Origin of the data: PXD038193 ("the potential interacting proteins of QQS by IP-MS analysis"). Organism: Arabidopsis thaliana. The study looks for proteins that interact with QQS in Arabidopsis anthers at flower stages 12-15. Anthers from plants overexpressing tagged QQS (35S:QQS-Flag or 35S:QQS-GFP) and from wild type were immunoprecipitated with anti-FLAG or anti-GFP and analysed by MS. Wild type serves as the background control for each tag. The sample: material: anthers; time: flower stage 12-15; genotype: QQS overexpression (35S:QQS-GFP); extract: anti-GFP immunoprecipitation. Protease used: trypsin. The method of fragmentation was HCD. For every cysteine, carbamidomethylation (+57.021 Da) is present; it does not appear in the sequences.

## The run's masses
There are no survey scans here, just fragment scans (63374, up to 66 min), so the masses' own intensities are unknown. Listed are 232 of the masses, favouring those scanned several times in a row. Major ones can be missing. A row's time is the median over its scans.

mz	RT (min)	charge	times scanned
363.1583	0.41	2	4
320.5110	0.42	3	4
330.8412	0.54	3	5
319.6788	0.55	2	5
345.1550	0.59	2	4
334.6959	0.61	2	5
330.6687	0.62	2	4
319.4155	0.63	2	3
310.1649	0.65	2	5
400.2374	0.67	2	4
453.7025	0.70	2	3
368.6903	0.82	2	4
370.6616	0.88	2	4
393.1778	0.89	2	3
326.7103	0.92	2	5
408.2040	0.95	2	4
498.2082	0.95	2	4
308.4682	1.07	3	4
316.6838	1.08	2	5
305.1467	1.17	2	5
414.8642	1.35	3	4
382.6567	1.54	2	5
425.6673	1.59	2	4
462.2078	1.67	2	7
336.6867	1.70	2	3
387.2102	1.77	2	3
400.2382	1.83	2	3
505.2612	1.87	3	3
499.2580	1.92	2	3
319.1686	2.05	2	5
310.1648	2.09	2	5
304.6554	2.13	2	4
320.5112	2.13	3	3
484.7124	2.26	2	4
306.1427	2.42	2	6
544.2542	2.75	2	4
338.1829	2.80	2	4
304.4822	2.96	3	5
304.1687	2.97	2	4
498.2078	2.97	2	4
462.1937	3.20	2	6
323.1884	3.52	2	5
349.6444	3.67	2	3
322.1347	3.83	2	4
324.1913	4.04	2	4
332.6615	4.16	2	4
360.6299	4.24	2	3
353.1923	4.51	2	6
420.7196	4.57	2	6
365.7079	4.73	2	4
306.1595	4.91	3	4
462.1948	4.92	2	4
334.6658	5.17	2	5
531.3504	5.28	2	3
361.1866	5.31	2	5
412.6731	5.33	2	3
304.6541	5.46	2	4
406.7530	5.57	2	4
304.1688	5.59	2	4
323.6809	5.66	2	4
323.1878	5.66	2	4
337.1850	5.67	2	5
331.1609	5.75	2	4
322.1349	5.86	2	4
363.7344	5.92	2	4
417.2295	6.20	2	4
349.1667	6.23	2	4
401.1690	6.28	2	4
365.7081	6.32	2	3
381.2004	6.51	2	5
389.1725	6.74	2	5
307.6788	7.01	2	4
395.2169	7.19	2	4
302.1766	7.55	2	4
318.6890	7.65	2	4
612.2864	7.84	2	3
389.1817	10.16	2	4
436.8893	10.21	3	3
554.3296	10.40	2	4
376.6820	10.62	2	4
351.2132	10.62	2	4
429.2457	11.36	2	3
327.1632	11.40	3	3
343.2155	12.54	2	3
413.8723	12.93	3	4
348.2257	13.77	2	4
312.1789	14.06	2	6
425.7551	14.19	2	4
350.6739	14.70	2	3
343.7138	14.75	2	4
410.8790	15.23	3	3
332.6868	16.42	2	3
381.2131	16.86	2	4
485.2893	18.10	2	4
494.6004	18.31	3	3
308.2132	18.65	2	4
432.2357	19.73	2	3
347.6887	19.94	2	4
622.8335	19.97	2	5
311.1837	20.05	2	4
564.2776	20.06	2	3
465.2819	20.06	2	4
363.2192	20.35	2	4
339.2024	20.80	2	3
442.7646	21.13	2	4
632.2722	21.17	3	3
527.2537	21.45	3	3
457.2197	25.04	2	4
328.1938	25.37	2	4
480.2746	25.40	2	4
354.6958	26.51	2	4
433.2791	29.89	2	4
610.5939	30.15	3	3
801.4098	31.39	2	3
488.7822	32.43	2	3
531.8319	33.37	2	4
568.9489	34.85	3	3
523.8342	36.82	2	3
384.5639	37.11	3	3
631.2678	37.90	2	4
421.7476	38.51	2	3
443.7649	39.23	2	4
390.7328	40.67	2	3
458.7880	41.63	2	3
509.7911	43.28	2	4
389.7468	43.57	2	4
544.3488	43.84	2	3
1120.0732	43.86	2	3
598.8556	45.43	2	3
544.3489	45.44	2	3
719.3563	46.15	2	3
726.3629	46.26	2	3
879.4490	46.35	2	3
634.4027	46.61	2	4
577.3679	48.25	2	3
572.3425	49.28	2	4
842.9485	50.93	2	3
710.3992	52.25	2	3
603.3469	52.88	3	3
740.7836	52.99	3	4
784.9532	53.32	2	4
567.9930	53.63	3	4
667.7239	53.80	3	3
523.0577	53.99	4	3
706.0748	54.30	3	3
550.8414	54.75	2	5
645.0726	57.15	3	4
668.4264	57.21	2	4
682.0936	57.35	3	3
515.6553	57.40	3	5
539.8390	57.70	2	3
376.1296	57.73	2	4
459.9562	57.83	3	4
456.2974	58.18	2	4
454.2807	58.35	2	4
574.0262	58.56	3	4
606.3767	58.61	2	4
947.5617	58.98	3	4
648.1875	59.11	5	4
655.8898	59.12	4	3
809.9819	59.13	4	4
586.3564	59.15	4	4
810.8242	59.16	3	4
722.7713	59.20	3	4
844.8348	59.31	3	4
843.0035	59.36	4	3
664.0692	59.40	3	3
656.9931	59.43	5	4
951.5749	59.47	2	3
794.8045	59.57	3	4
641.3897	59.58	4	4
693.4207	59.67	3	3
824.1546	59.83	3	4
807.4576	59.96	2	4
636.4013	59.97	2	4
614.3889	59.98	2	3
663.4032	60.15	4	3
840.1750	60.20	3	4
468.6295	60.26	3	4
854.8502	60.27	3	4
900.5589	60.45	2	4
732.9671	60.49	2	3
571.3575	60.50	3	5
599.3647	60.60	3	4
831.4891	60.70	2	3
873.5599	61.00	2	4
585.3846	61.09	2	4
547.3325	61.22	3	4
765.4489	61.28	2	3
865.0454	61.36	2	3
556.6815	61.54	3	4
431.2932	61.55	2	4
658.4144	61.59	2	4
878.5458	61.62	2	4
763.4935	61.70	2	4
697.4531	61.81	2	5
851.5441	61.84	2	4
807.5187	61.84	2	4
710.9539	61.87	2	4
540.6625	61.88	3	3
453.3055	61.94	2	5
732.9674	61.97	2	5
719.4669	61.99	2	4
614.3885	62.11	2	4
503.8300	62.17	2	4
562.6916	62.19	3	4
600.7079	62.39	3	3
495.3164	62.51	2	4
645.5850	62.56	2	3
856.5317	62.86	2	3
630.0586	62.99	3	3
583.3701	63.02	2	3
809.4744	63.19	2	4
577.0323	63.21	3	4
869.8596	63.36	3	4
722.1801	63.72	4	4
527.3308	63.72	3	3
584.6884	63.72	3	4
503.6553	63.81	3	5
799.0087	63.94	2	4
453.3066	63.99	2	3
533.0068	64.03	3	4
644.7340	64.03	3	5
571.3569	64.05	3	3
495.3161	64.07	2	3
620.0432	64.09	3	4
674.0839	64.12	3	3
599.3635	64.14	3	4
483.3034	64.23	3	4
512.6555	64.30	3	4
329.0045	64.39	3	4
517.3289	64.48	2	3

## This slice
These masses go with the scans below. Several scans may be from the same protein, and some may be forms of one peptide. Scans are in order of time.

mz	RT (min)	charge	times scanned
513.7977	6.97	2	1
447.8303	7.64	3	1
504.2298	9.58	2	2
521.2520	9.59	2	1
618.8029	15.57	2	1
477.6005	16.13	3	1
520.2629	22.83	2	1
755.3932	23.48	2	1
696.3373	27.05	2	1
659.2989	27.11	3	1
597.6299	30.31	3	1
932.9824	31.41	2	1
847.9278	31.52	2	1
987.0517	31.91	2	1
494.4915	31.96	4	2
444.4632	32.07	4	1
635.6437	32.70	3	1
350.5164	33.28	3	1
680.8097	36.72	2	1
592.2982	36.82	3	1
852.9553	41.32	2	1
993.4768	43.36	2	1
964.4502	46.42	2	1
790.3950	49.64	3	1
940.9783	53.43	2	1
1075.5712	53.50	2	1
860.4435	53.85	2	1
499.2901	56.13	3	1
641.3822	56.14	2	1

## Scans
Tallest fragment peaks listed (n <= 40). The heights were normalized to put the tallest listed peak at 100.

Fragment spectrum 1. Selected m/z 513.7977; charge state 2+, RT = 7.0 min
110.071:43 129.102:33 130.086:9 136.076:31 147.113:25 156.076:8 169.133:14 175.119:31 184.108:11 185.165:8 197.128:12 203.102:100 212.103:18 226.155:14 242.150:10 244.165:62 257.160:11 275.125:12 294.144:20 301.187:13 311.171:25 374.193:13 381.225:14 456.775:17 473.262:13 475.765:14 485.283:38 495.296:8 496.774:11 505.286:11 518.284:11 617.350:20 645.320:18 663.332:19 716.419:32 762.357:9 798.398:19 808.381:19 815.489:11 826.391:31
Proposed peptide: NPVVVHHPK
ID confidence: very high, 99%
Could also be: none
Protein: Dihydrofolate reductase (At4g24380, A0A1P8B8P6)
Marked peaks: 244.165 -> y2, 110.071 -> immonium H, 129.102 -> y1-H2O, 716.419 -> y6, 311.171 -> b3, 147.113 -> y1, 294.144 -> b3-NH3, 617.350 -> y5, 212.103 -> b2, 456.775 -> y8 2+, 226.155 -> y2-H2O, 381.225 -> y3, 473.262 -> int(VVHH), 374.193 -> int(VHH), 518.284 -> y4, 505.286 -> prec-NH3 2+, 184.108 -> a2, 815.489 -> y7, 130.086 -> y1-NH3

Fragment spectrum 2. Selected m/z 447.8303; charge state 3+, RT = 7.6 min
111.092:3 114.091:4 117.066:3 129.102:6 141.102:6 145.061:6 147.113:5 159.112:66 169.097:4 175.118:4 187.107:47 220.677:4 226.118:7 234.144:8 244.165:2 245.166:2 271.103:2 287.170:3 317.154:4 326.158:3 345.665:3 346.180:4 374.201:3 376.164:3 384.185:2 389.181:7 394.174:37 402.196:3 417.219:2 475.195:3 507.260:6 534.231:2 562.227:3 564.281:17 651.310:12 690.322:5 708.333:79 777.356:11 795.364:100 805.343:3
Proposed peptide: unknown

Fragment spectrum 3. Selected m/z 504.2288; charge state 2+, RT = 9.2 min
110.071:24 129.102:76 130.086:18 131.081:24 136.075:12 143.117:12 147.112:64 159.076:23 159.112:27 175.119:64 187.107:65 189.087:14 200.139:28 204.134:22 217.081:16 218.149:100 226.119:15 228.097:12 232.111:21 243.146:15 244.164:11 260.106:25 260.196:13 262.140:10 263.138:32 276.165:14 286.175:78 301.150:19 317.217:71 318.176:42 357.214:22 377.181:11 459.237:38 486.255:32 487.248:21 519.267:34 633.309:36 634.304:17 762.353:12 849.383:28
Proposed peptide: ASSENGWTR
ID confidence: very high, 99%
Could also be: none
Protein: Glucose-6-phosphate 1-dehydrogenase 1, chloroplastic (G6PD1, Q43727)
Marked peaks: 175.119 -> y1, 633.309 -> y5, 519.267 -> y4, 849.383 -> y7, 131.081 -> a2, 159.076 -> b2, 276.165 -> y2, 762.353 -> y6, 228.097 -> b3-H2O

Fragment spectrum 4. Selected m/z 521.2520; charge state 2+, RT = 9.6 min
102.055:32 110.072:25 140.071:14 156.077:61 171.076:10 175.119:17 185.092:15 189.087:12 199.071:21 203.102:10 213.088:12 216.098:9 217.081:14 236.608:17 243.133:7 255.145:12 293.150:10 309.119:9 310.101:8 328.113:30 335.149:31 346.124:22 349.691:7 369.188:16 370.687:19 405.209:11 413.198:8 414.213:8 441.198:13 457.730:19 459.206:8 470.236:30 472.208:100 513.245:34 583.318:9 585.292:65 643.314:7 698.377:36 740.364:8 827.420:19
Proposed peptide: ETNNLTNVH
ID confidence: very high, 99%
Could also be: none
Protein: Large ribosomal subunit protein eL28z (RPL28A, O82204)
Marked peaks: 156.077 -> y1, 102.055 -> a1, 328.113 -> b3-NH3, 470.236 -> y4, 110.072 -> immonium H, 369.188 -> y3, 255.145 -> y2, 213.088 -> b2-H2O, 203.102 -> a2, 583.318 -> y5

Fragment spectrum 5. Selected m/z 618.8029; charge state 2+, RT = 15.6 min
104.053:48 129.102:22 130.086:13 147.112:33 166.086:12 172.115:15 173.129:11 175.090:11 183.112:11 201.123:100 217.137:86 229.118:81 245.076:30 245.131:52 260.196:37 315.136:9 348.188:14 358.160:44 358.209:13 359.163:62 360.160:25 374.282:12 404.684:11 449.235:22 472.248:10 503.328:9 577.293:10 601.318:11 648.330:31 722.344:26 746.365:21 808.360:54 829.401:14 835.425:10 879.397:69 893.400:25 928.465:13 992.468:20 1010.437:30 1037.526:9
Proposed peptide: MLVM[Oxidation]EQENVK
ID confidence: high, 85%
Could also be: none
Protein: Ribulose bisphosphate carboxylase/oxygenase activase, chloroplastic (RCA, P10896)
Marked peaks: 217.137 -> a2, 245.131 -> b2, 104.053 -> immonium M, 147.112 -> y1, 893.400 -> y7, 129.102 -> y1-H2O, 746.365 -> y6, 992.468 -> y8, 829.401 -> y7-CH4SO, 130.086 -> y1-NH3, 928.465 -> y8-CH4SO

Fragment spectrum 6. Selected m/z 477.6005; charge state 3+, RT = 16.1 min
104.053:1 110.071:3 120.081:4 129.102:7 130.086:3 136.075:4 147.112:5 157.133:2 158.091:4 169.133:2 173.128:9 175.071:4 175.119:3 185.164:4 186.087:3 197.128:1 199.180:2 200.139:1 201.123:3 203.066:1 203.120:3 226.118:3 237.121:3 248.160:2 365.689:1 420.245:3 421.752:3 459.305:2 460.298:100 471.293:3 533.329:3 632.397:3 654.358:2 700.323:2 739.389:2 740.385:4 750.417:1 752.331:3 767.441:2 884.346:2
Proposed peptide: AADKDQAVVLATTK
ID confidence: high, 90%
Could also be: none
Protein: Large ribosomal subunit protein eL28z (RPL28A, O82204)
Marked peaks: 129.102 -> y1-H2O, 147.112 -> y1, 632.397 -> y6, 420.245 -> y4, 130.086 -> y1-NH3, 533.329 -> y5, 700.323 -> b7, 248.160 -> y2

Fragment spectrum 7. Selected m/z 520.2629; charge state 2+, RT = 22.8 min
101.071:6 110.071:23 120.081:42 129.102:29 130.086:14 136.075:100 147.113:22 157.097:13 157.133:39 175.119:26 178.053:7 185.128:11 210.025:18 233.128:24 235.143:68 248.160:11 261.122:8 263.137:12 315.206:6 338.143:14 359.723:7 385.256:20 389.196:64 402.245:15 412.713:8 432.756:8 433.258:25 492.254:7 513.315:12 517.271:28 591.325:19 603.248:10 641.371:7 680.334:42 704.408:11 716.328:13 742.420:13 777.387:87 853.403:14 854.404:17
Proposed peptide: VYPYDNLR
ID confidence: high, 90%
Could also be: none
Protein: NADH dehydrogenase [ubiquinone] 1 beta subcomplex subunit 8, mitochondrial (At5g47570, Q9FGK0)
Marked peaks: 136.075 -> immonium Y, 777.387 -> y6, 235.143 -> a2, 389.196 -> y6 2+, 680.334 -> y5, 517.271 -> y4, 175.119 -> y1, 233.128 -> int(YP-CO), 402.245 -> y3, 263.137 -> b2, 261.122 -> int(YP)

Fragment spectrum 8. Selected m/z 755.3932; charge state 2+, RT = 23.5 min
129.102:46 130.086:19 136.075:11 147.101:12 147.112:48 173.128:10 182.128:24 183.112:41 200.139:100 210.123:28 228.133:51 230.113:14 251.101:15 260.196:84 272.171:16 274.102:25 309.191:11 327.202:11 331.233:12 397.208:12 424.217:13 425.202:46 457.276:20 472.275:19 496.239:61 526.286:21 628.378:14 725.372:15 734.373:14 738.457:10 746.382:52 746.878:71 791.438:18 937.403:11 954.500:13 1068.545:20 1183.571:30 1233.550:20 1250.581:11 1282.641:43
Proposed peptide: QVVDNYYRPDLK
ID confidence: high, 90%
Could also be: none
Protein: Large ribosomal subunit protein eL28z (RPL28A, O82204) (or a close relative)
Marked peaks: 200.139 -> a2, 260.196 -> y2, 746.878 -> prec-NH3 2+, 746.382 -> prec-H2O 2+, 228.133 -> b2, 147.112 -> y1, 129.102 -> y1-H2O, 425.202 -> b4-NH3, 1282.641 -> y10, 1183.571 -> y9, 210.123 -> b2-H2O, 1068.545 -> y8, 1233.550 -> b10-NH3, 472.275 -> y4, 130.086 -> y1-NH3, 791.438 -> y6, 628.378 -> y5, 424.217 -> b4-H2O, 954.500 -> y7, 327.202 -> b3, 309.191 -> b3-H2O, 136.075 -> immonium Y, 1250.581 -> b10

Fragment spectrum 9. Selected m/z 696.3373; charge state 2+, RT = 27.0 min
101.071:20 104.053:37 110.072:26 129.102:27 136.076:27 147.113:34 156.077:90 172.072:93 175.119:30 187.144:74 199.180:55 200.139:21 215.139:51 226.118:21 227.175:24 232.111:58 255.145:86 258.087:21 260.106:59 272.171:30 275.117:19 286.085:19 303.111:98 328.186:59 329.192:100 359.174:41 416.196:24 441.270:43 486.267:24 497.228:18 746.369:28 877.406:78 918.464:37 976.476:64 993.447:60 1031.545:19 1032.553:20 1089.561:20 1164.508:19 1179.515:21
Proposed peptide: GNMLVMEQENVK
ID confidence: very high, 99%
Could also be: none
Protein: Ribulose bisphosphate carboxylase/oxygenase activase, chloroplastic (RCA, P10896)
Marked peaks: 303.111 -> b3, 172.072 -> b2, 877.406 -> y7, 976.476 -> y8, 359.174 -> int(NML), 104.053 -> immonium M, 147.113 -> y1, 746.369 -> y6, 129.102 -> y1-H2O, 416.196 -> b4, 101.071 -> immonium Q, 1089.561 -> y9, 286.085 -> b3-NH3, 275.117 -> a3

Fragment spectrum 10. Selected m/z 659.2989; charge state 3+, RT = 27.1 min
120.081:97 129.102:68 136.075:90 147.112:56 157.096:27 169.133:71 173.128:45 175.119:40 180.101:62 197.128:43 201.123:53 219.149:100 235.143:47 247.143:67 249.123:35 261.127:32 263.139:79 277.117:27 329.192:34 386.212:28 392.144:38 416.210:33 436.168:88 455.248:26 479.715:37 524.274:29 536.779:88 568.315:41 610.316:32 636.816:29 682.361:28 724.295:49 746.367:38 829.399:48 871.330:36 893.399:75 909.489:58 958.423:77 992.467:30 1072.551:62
Proposed peptide: LM[Dioxidation]EYGNMLVM[Oxidation]EQENVK
ID confidence: very low, 35%
Could also be: LMEYGNM[Dioxidation]LVM[Oxidation]EQENVK - very low, 5%
Protein: Ribulose bisphosphate carboxylase/oxygenase activase, chloroplastic (RCA, P10896), if the peptide is right
Marked peaks (best match): 136.075 -> immonium Y, 893.399 -> y7, 129.102 -> y1-H2O, 147.112 -> y1, 829.399 -> y7-CH4SO, 746.367 -> y6, 871.330 -> b7, 249.123 -> a2, 992.467 -> y8

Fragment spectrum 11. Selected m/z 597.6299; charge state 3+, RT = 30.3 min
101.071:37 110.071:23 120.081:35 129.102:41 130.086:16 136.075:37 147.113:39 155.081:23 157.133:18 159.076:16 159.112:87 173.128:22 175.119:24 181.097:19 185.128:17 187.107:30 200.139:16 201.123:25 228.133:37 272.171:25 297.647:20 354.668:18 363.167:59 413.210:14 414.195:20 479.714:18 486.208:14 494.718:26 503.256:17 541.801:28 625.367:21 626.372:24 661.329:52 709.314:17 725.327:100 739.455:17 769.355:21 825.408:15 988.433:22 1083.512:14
Proposed peptide: IADNPTNVQLPGM[Oxidation]YNK
ID confidence: high, 90%
Could also be: none
Protein: Ribulose bisphosphate carboxylase/oxygenase activase, chloroplastic (RCA, P10896)
Marked peaks: 725.327 -> y6, 363.167 -> y6 2+, 661.329 -> y6-CH4SO, 129.102 -> y1-H2O, 147.113 -> y1, 101.071 -> immonium Q, 136.075 -> immonium Y, 414.195 -> b4, 157.133 -> a2, 709.314 -> b7-NH3, 185.128 -> b2, 130.086 -> y1-NH3, 825.408 -> b8

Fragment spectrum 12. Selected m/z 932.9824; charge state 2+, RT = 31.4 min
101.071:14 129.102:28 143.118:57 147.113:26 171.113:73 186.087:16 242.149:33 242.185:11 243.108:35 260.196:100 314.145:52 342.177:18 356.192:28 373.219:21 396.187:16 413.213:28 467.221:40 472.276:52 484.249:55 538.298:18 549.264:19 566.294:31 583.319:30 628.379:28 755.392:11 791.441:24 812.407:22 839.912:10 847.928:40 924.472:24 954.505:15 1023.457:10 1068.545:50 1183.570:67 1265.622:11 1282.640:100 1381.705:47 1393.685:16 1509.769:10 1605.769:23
Compared with scan 8, the neutral mass is about 355.18 Da heavier. Shared peaks include that scan's y2, y4, y5, y6, y7, y8, y9 and y10. Shifted by that mass: that scan's b2 to 583.319 (b6 here), b10 to 1605.769 (b14 here).
Proposed peptide: AVANQVVDNYYRPDLK
ID confidence: very high, 99%
Could also be: none
Protein: Large ribosomal subunit protein eL28z (RPL28A, O82204)
Marked peaks: 1282.640 -> y10, 260.196 -> y2, 171.113 -> b2, 1183.570 -> y9, 143.118 -> a2, 484.249 -> b5, 314.145 -> int(ANQ), 472.276 -> y4, 1068.545 -> y8, 1381.705 -> y11, 467.221 -> b5-NH3, 847.928 -> y14 2+, 243.108 -> int(NQ), 242.149 -> b3, 566.294 -> b6-NH3, 583.319 -> b6, 356.192 -> b4, 628.379 -> y5, 413.213 -> int(VANQ), 129.102 -> y1-H2O, 147.113 -> y1, 924.472 -> prec-NH3 2+, 791.441 -> y6, 1605.769 -> b14, 812.407 -> y13 2+, 342.177 -> int(NQV), 186.087 -> int(AN), 1393.685 -> b12, 954.505 -> y7, 101.071 -> immonium Q, 1265.622 -> y10-NH3, 755.392 -> y12 2+, 242.185 -> y2-H2O, 1509.769 -> y12

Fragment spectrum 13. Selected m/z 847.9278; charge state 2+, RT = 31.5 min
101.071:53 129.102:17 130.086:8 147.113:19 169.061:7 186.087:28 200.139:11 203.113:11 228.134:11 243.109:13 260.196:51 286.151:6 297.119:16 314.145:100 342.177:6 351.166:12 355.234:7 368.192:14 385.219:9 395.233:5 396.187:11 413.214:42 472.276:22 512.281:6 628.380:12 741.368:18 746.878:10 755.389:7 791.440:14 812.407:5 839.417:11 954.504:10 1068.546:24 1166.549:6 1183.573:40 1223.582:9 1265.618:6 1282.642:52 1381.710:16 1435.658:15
Compared with scan 12, this peptide measures about 170.11 Da lighter. Recurring here: scan 12's y6, y7, y8, y9, y10, y11, y12 2+ and y13 2+. Shifted by that mass: that scan's b4 to 186.087 (b2 here), b5 to 314.145 (b3 here), b6 to 413.214 (b4 here), b12 to 1223.582 (b10 here), b14 to 1435.658 (b12 here).
Proposed peptide: ANQVVDNYYRPDLK
ID confidence: very high, 99%
Could also be: none
Protein: Large ribosomal subunit protein eL28z (RPL28A, O82204) (or a close relative)
Marked peaks: 314.145 -> b3, 101.071 -> immonium Q, 1282.642 -> y10, 260.196 -> y2, 413.214 -> b4, 1183.573 -> y9, 186.087 -> b2, 1068.546 -> y8, 472.276 -> y4, 147.113 -> y1, 129.102 -> y1-H2O, 1381.710 -> y11, 297.119 -> b3-NH3, 1435.658 -> b12, 791.440 -> y6, 243.109 -> int(NQ), 628.380 -> y5, 839.417 -> prec-NH3 2+, 396.187 -> b4-NH3, 228.134 -> int(QV), 200.139 -> int(QV-CO), 746.878 -> y12-NH3 2+, 954.504 -> y7, 385.219 -> a4, 1223.582 -> b10, 130.086 -> y1-NH3, 755.389 -> y12 2+, 169.061 -> b2-NH3, 342.177 -> int(NQV), 512.281 -> b5, 286.151 -> a3, 1166.549 -> y9-NH3, 1265.618 -> y10-NH3, 812.407 -> y13 2+

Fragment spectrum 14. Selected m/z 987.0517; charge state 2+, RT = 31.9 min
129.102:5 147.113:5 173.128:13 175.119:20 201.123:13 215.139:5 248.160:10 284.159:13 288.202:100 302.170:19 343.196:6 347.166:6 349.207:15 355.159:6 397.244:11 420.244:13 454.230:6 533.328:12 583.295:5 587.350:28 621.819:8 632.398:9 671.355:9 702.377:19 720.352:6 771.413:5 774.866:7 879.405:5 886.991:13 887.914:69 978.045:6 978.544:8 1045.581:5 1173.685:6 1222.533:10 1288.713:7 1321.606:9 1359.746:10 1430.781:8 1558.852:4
Compared with scan 6, the neutral mass is about 542.31 Da heavier. Recurring here: scan 6's y1, y2, y4, y5 and y6.
Proposed peptide: TVTIQAADKDQAVVLATTK
ID confidence: very high, 99%
Could also be: none
Protein: Large ribosomal subunit protein eL28z (RPL28A, O82204)
Marked peaks: 587.350 -> y11 2+, 302.170 -> b3, 349.207 -> y3, 886.991 -> y17 2+, 284.159 -> b3-H2O, 420.244 -> y4, 173.128 -> a2, 201.123 -> b2, 533.328 -> y5, 397.244 -> b4-H2O, 248.160 -> y2, 1359.746 -> y13, 632.398 -> y6, 671.355 -> b13 2+, 1430.781 -> y14, 978.544 -> prec-NH3 2+, 621.819 -> b12 2+, 1288.713 -> y12, 1173.685 -> y11, 343.196 -> int(TIQ), 978.045 -> prec-H2O 2+, 771.413 -> y15-NH3 2+, 147.113 -> y1, 1045.581 -> y10, 129.102 -> y1-H2O, 215.139 -> int(TI), 1558.852 -> y15
Probably co-isolated: SIPEGAVVCNVEHHVGDR (2+), giving 175.119 -> y1, 347.166 -> y3, 583.295 -> y5, 720.352 -> y6, 1222.533 -> y10, 1321.606 -> y11

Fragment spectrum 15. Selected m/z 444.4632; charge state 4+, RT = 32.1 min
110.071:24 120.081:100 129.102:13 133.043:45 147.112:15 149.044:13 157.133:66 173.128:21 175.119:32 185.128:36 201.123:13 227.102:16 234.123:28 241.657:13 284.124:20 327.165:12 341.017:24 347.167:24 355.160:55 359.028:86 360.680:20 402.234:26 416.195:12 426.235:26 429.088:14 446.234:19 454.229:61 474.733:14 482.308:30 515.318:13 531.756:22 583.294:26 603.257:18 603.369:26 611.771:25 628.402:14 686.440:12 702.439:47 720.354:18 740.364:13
Proposed peptide: PEGAVVCNVEHHVGDR
ID confidence: very high, 99%
Could also be: none
Protein: Large ribosomal subunit protein uL2z (RPL8A, P46286)
Marked peaks: 454.229 -> b5, 355.160 -> b4, 133.043 -> immonium C(cam), 175.119 -> y1, 583.294 -> y5, 426.235 -> a5, 611.771 -> y10 2+, 110.071 -> immonium H, 347.167 -> y3, 531.756 -> y9 2+, 360.680 -> y6 2+, 284.124 -> b3, 446.234 -> y4, 720.354 -> y6, 603.257 -> y10-NH3 2+, 227.102 -> b2, 474.733 -> y8 2+, 327.165 -> a4, 416.195 -> y7-H2O 2+

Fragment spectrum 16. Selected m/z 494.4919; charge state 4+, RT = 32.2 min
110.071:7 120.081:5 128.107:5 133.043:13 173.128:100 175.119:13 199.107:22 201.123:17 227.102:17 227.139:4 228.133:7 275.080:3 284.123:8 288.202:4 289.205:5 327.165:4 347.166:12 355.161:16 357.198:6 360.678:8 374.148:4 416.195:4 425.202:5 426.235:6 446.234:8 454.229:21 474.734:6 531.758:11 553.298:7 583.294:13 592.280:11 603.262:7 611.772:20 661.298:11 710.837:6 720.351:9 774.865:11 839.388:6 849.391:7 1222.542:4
Relative to scan 15, the neutral mass is about 200.11 Da heavier. The peaks in common include that scan's y3, y4, y5, y6, y6 2+, y8 2+, y9 2+ and y10 2+.
Proposed peptide: SIPEGAVVCNVEHHVGDR
ID confidence: very high, 99%
Could also be: none
Protein: Large ribosomal subunit protein uL2z (RPL8A, P46286)
Marked peaks: 173.128 -> a2, 199.107 -> int(PE-CO), 454.229 -> int(PEGAV), 611.772 -> y10 2+, 201.123 -> b2, 227.102 -> int(PE), 355.161 -> int(PEGA), 175.119 -> y1, 583.294 -> y5, 133.043 -> immonium C(cam), 347.166 -> y3, 774.865 -> y14 2+, 661.298 -> y11 2+, 531.758 -> y9 2+, 592.280 -> y16 3+, 720.351 -> y6, 360.678 -> y6 2+, 446.234 -> y4, 284.123 -> int(PEG), 228.133 -> int(GAV), 603.262 -> y10-NH3 2+, 553.298 -> int(PEGAVV), 110.071 -> immonium H, 849.391 -> y7, 710.837 -> y12 2+, 474.734 -> y8 2+, 839.388 -> y15 2+, 425.202 -> y7 2+, 1222.542 -> y10, 374.148 -> int(VCN), 416.195 -> y7-H2O 2+, 275.080 -> int(CN)

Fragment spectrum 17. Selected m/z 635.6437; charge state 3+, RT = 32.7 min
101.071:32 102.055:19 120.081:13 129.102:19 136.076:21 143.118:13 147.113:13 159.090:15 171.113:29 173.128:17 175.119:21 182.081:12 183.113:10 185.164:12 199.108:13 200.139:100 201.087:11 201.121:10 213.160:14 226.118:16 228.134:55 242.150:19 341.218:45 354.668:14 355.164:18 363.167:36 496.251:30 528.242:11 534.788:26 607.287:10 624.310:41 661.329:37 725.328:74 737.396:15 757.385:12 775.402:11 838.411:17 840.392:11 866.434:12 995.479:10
Relative to scan 11, the neutral mass is about 114.04 Da heavier. The peaks in common include that scan's y1, y6 and y6 2+. Shifted by that mass: that scan's b4 to 528.242 (b5 here).
Proposed peptide: NIADNPTNVQLPGM[Oxidation]YNK
ID confidence: high, 90%
Could also be: none
Protein: Ribulose bisphosphate carboxylase/oxygenase activase, chloroplastic (RCA, P10896)
Marked peaks: 200.139 -> a2, 725.328 -> y6, 228.134 -> b2, 341.218 -> int(VQL), 661.329 -> y6-CH4SO, 363.167 -> y6 2+, 101.071 -> immonium Q, 136.076 -> immonium Y, 129.102 -> y1-H2O, 838.411 -> y7, 147.113 -> y1, 840.392 -> b8, 528.242 -> b5, 607.287 -> b6-H2O

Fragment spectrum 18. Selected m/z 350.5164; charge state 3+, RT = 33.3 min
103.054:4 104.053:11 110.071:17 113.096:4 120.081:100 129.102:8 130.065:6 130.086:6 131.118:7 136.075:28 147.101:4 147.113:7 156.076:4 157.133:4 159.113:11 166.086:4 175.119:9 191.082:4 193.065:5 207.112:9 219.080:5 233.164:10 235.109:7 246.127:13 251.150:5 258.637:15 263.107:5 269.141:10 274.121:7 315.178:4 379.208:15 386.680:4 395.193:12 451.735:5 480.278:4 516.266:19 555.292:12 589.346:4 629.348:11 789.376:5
Proposed peptide: FLCLHGFR
ID confidence: very high, 99%
Could also be: none
Protein: Dihydrofolate reductase (At4g24380, A0A1P8B8P6)
Marked peaks: 120.081 -> immonium F, 516.266 -> y4, 110.071 -> immonium H, 379.208 -> y3, 258.637 -> y4 2+, 246.127 -> int(LC-CO), 395.193 -> y6 2+, 629.348 -> y5, 233.164 -> a2, 175.119 -> y1, 274.121 -> int(LC), 451.735 -> y7 2+, 251.150 -> int(LH), 789.376 -> y6, 386.680 -> y6-NH3 2+, 315.178 -> y5 2+

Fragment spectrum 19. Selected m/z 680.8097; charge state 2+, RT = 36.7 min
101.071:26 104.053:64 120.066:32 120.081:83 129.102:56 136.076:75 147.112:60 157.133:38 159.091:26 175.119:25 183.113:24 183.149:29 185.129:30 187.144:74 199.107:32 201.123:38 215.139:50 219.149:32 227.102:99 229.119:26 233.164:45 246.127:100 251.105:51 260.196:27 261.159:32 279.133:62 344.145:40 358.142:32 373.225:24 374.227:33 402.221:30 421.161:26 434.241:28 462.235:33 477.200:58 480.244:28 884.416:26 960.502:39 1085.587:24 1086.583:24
Proposed peptide: EGPPVFEQPEMT
ID confidence: moderate, 80%
Could also be: none
Protein: Ribulose bisphosphate carboxylase/oxygenase activase, chloroplastic (RCA, P10896), if the peptide is right
Marked peaks: 120.081 -> immonium F, 104.053 -> immonium M, 477.200 -> y4, 251.105 -> y2, 462.235 -> b5-H2O, 120.066 -> y1, 358.142 -> int(PEM), 480.244 -> b5, 101.071 -> immonium Q, 884.416 -> b8

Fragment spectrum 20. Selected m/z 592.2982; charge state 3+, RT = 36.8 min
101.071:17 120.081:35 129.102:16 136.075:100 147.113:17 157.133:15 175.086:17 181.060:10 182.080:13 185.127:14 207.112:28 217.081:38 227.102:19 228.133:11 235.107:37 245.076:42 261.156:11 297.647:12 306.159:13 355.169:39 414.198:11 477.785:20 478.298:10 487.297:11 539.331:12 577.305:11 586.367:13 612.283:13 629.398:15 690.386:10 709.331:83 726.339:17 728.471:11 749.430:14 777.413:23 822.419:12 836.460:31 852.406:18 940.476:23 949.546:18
Compared with scan 11, the neutral mass is about 16.00 Da lighter. The peaks in common include scan 11's b2, b4 and y1. Moved by the same mass, divided by the ion's charge: that scan's y6 to 709.331, y6 2+ to 355.169.
Proposed peptide: IADNPTNVQLPGMYNK
ID confidence: very high, 99%
Could also be: none
Protein: Ribulose bisphosphate carboxylase/oxygenase activase, chloroplastic (RCA, P10896)
Marked peaks: 136.075 -> immonium Y, 709.331 -> y6, 355.169 -> y6 2+, 726.339 -> b7, 101.071 -> immonium Q, 147.113 -> y1, 129.102 -> y1-H2O, 157.133 -> a2, 185.127 -> b2, 612.283 -> y5, 822.419 -> y7, 414.198 -> b4, 261.156 -> y2

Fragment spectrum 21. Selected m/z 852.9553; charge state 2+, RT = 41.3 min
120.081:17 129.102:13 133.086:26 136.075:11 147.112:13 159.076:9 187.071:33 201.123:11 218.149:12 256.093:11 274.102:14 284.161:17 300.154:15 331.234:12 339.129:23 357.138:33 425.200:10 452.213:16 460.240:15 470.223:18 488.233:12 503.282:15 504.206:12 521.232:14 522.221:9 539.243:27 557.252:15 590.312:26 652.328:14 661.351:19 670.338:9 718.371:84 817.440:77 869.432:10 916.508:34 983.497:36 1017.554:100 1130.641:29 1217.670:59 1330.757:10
Proposed peptide: GESTLSITVVGASGDLAK
ID confidence: very high, 99%
Could also be: none
Protein: Glucose-6-phosphate 1-dehydrogenase 1, chloroplastic (G6PD1, Q43727)
Marked peaks: 1017.554 -> y11, 718.371 -> y8, 817.440 -> y9, 1217.670 -> y13, 916.508 -> y10, 187.071 -> b2, 357.138 -> b4-H2O, 1130.641 -> y12, 590.312 -> y6, 661.351 -> y7, 470.223 -> b5-H2O, 300.154 -> int(DLA), 460.240 -> a5, 557.252 -> b6-H2O, 503.282 -> y5, 274.102 -> b3, 147.112 -> y1, 129.102 -> y1-H2O, 331.234 -> y3, 488.233 -> b5, 218.149 -> y2, 201.123 -> y2-NH3, 256.093 -> b3-H2O, 1330.757 -> y14, 670.338 -> b7-H2O, 159.076 -> a2

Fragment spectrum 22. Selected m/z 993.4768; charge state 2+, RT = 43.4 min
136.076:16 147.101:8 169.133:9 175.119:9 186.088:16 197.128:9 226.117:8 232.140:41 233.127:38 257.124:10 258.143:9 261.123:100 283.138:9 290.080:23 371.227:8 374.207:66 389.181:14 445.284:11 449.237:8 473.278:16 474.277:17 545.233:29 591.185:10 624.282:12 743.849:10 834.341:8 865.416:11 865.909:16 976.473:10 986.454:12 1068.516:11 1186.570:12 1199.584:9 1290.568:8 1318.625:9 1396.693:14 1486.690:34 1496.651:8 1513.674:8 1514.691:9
Proposed peptide: NAAPAGWSYGQTFAGGQFR
ID confidence: low, 50%
Could also be: none
Protein: Expansin-A10 (EXPA10, Q9LDR9), if the peptide is right
Marked peaks: 1486.690 -> y13-H2O, 186.088 -> b2, 136.076 -> immonium Y, 865.416 -> y16 2+, 1068.516 -> y10, 257.124 -> b3, 743.849 -> y13-H2O 2+, 1318.625 -> y12, 175.119 -> y1

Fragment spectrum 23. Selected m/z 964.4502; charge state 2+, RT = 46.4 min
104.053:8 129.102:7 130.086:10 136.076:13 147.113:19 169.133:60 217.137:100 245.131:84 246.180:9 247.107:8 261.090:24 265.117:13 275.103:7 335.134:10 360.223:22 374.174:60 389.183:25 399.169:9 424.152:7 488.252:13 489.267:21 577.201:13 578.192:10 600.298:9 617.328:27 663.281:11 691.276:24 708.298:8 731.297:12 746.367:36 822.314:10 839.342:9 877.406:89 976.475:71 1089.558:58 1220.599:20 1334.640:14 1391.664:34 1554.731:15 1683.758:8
Compared with scan 9, this peptide measures about 536.23 Da heavier. The peaks in common include that scan's y1, y6, y7, y8 and y9. Shifted by that mass: scan 9's b2 to 708.298 (b6 here), b3 to 839.342 (b7 here).
Proposed peptide: LMEYGNMLVMEQENVK
ID confidence: very high, 99%
Could also be: none
Protein: Ribulose bisphosphate carboxylase/oxygenase activase, chloroplastic (RCA, P10896)
Marked peaks: 217.137 -> a2, 877.406 -> y7, 245.131 -> b2, 976.475 -> y8, 374.174 -> b3, 1089.558 -> y9, 746.367 -> y6, 1391.664 -> y12, 617.328 -> y5, 691.276 -> b6-NH3, 261.090 -> int(ME), 360.223 -> y3, 489.267 -> y4, 1220.599 -> y10, 147.113 -> y1, 1554.731 -> y13, 1334.640 -> y11, 136.076 -> immonium Y, 335.134 -> int(YGN), 822.314 -> b7-NH3, 130.086 -> y1-NH3, 600.298 -> y5-NH3, 839.342 -> b7, 246.180 -> y2, 1683.758 -> y14, 104.053 -> immonium M, 708.298 -> b6, 424.152 -> int(MEY), 129.102 -> y1-H2O

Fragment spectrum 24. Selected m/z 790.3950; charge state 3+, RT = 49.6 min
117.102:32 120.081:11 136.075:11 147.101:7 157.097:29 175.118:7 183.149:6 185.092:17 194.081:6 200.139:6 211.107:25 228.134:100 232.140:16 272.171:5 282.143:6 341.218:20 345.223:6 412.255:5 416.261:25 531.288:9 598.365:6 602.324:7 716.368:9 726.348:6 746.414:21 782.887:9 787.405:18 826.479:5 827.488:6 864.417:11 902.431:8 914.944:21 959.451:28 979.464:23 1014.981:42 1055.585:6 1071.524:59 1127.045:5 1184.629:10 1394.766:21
Proposed peptide: no peptide assigned

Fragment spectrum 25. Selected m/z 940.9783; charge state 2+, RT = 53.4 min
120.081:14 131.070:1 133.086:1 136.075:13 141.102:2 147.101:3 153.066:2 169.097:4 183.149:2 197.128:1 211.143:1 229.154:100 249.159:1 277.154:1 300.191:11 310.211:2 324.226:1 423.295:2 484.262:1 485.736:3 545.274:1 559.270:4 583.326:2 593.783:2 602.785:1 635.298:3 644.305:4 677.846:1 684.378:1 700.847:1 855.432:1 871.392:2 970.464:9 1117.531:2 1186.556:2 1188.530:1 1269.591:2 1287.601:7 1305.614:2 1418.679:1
Proposed peptide: VPIICTGNDFSTLYAPL
ID confidence: very high, 99%
Could also be: none
Protein: Ribulose bisphosphate carboxylase/oxygenase activase, chloroplastic (RCA, P10896)
Marked peaks: 229.154 -> y2, 120.081 -> immonium F, 136.075 -> immonium Y, 300.191 -> y3, 970.464 -> b9, 1287.601 -> b12-H2O, 169.097 -> int(AP), 141.102 -> int(AP-CO), 1117.531 -> b10, 1186.556 -> b11-H2O, 423.295 -> b4, 1305.614 -> b12, 583.326 -> b5, 310.211 -> b3, 277.154 -> int(LY), 211.143 -> y2-H2O, 855.432 -> b8, 324.226 -> int(PII), 249.159 -> int(LY-CO), 197.128 -> b2, 684.378 -> b6

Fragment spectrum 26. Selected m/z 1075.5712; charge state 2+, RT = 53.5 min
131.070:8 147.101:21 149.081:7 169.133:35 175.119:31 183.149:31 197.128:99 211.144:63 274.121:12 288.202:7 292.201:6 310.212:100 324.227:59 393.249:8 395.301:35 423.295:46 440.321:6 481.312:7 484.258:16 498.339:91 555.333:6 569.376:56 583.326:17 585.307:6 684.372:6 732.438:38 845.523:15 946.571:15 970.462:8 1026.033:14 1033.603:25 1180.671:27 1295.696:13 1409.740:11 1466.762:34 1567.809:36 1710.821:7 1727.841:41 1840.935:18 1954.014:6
Compared with scan 25, this peptide measures about 269.19 Da heavier. Recurring here: scan 25's b2, b3, b4, b5, b6 and b9. Moved by the same mass: that scan's y2 to 498.339 (y4 here), y3 to 569.376 (y5 here).
Proposed peptide: VPIICTGNDFSTLYAPLIR
ID confidence: very high, 99%
Could also be: none
Protein: Ribulose bisphosphate carboxylase/oxygenase activase, chloroplastic (RCA, P10896)
Marked peaks: 310.212 -> b3, 197.128 -> b2, 498.339 -> y4, 211.144 -> int(PI), 324.227 -> int(PII), 569.376 -> y5, 423.295 -> b4, 1727.841 -> y15, 732.438 -> y6, 1567.809 -> y14, 395.301 -> a4, 169.133 -> a2, 1466.762 -> y13, 175.119 -> y1, 183.149 -> int(PI-CO), 1180.671 -> y10, 1033.603 -> y9, 1840.935 -> y16, 583.326 -> b5, 484.258 -> int(PIIC), 845.523 -> y7, 946.571 -> y8, 1026.033 -> y18 2+, 1295.696 -> y11, 274.121 -> int(IC), 1409.740 -> y12, 970.462 -> b9, 288.202 -> y2, 481.312 -> y4-NH3, 1710.821 -> y15-NH3, 292.201 -> b3-H2O, 555.333 -> a5, 684.372 -> b6, 1954.014 -> y17, 585.307 -> int(PIICT)

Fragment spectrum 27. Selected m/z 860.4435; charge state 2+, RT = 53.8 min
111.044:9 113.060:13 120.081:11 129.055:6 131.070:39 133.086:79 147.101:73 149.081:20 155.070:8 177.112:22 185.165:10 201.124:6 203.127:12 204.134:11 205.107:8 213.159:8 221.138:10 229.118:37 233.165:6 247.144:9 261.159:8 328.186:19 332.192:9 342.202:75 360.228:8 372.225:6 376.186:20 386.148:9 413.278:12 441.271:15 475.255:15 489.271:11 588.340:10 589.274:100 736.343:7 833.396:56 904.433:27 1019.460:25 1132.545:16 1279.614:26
Proposed peptide: LDLVFLDAPFPCQGK
ID confidence: very high, 99%
Could also be: none
Protein: Dihydrofolate reductase (At4g24380, A0A1P8B8P6)
Marked peaks: 589.274 -> y5, 342.202 -> b3, 833.396 -> y7, 229.118 -> b2, 904.433 -> y8, 1279.614 -> y11, 1019.460 -> y9, 376.186 -> int(FLD), 328.186 -> int(DLV), 1132.545 -> y10, 475.255 -> int(DLVF), 441.271 -> b4, 413.278 -> a4, 120.081 -> immonium F, 204.134 -> y2, 588.340 -> b5, 185.165 -> int(LV-CO), 386.148 -> int(PCQ), 332.192 -> y3, 247.144 -> int(VF), 360.228 -> int(LVF), 213.159 -> int(LV), 261.159 -> int(FL), 736.343 -> y6, 201.124 -> a2, 233.165 -> int(FL-CO)

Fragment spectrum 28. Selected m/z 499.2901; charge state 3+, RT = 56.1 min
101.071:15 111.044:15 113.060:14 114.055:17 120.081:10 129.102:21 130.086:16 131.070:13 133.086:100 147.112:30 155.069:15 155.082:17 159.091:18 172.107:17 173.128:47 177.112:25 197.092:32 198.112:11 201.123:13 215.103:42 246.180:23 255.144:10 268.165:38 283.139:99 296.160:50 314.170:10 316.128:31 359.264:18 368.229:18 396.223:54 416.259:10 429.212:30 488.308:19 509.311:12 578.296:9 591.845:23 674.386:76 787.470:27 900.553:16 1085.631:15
Proposed peptide: [Acetyl]-ATVPGQLIWEIVK
ID confidence: very high, 99%
Could also be: none
Protein: Large ribosomal subunit protein eL28z (RPL28A, O82204) (or a close relative)
Marked peaks: 283.139 -> int(PGQ), 674.386 -> y5, 396.223 -> int(PGQL), 296.160 -> b3-H2O, 173.128 -> int(TV-CO), 215.103 -> b2, 197.092 -> b2-H2O, 316.128 -> int(WE), 147.112 -> y1, 429.212 -> int(IWE), 787.470 -> y6, 591.845 -> y10 2+, 246.180 -> y2, 129.102 -> y1-H2O, 488.308 -> y4, 159.091 -> immonium W, 359.264 -> y3, 114.055 -> b1, 155.082 -> int(PG), 130.086 -> y1-NH3, 900.553 -> y7, 1085.631 -> y9, 101.071 -> immonium Q, 201.123 -> int(TV), 509.311 -> int(PGQLI), 314.170 -> b3, 578.296 -> b6-H2O

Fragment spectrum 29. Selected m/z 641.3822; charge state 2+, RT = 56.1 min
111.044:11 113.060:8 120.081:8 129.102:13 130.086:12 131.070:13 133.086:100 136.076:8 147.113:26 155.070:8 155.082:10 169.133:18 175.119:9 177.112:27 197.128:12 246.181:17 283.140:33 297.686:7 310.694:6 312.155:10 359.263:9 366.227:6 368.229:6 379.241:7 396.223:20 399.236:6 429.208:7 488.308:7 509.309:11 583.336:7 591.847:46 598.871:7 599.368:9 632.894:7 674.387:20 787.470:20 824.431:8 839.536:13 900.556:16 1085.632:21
Relative to scan 28, the neutral mass is about 214.10 Da lighter. The peaks in common include that scan's y2, y3, y4, y5, y6, y7, y9 and y10 2+.
Proposed peptide: VPGQLIWEIVK
ID confidence: very high, 99%
Could also be: none
Protein: Large ribosomal subunit protein eL28z (RPL28A, O82204) (or a close relative)
Marked peaks: 591.847 -> y10 2+, 283.140 -> int(PGQ), 147.113 -> y1, 1085.632 -> y9, 674.387 -> y5, 396.223 -> int(PGQL), 787.470 -> y6, 169.133 -> a2, 246.181 -> y2, 900.556 -> y7, 129.102 -> y1-H2O, 130.086 -> y1-NH3, 197.128 -> b2, 509.309 -> int(PGQLI), 359.263 -> y3, 488.308 -> y4, 583.336 -> y10-NH3 2+

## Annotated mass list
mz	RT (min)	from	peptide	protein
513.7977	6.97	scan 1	NPVVVHHPK	Dihydrofolate reductase (A0A1P8B8P6)
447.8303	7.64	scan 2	unassigned	-
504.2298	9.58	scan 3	ASSENGWTR	G6PD1
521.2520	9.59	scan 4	ETNNLTNVH	RPL28A
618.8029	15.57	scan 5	MLVM[Oxidation]EQENVK	RCA
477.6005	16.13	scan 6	AADKDQAVVLATTK	RPL28A
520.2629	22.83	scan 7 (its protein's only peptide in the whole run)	VYPYDNLR	At5g47570 (rests on one peptide)
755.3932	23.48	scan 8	QVVDNYYRPDLK	RPL28A (or a close relative)
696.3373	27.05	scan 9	GNMLVMEQENVK	RCA
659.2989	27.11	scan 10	LM[Dioxidation]EYGNMLVM[Oxidation]EQENVK (only a guess)	RCA, if the peptide is right
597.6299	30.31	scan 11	IADNPTNVQLPGM[Oxidation]YNK	RCA
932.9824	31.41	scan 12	AVANQVVDNYYRPDLK	RPL28A
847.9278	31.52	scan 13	ANQVVDNYYRPDLK	RPL28A (or a close relative)
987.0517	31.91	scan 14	TVTIQAADKDQAVVLATTK	RPL28A
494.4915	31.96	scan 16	SIPEGAVVCNVEHHVGDR	RPL8A
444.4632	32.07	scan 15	PEGAVVCNVEHHVGDR	RPL8A
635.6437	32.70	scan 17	NIADNPTNVQLPGM[Oxidation]YNK	RCA
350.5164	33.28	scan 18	FLCLHGFR	Dihydrofolate reductase (A0A1P8B8P6)
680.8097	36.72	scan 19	EGPPVFEQPEMT (uncertain)	RCA, if the peptide is right
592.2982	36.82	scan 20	IADNPTNVQLPGMYNK	RCA
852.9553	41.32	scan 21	GESTLSITVVGASGDLAK	G6PD1
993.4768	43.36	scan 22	NAAPAGWSYGQTFAGGQFR (only a guess)	EXPA10, if the peptide is right
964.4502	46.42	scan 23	LMEYGNMLVMEQENVK	RCA
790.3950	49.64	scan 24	unassigned	-
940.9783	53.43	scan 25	VPIICTGNDFSTLYAPL	RCA
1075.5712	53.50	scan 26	VPIICTGNDFSTLYAPLIR	RCA
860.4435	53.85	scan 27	LDLVFLDAPFPCQGK	Dihydrofolate reductase (A0A1P8B8P6)
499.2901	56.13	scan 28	[Acetyl]-ATVPGQLIWEIVK	RPL28A (or a close relative)
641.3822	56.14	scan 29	VPGQLIWEIVK	RPL28A (or a close relative)

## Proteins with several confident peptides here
- Scans 1, 18 and 27: 3 peptides of Dihydrofolate reductase (At4g24380, A0A1P8B8P6). These scans cover residues 14-21, 42-56 and 211-219 of its 261 residues.
- Scans 3 and 21: 2 peptides of Glucose-6-phosphate 1-dehydrogenase 1, chloroplastic (G6PD1, Q43727). These scans cover residues 87-104 and 221-229 of its 576 residues.
- Scans 4, 6, 8, 12, 13, 14, 28 and 29: 8 peptides of Large ribosomal subunit protein eL28z (RPL28A, O82204). These scans cover residues 2-14, 36-44, 56-74 and 100-115 of its 143 residues. 4 of the peptides could also come from a close relative.
- Scans 5, 9, 11, 17, 20, 23, 25 and 26: 7 peptides of Ribulose bisphosphate carboxylase/oxygenase activase, chloroplastic (RCA, P10896). These scans cover residues 256-272, 278-296 and 393-408 of its 474 residues. Scans 10 and 19 may belong here too.
- Scans 15 and 16: 2 peptides of Large ribosomal subunit protein uL2z (RPL8A, P46286). These scans cover residues 106-123 of its 258 residues.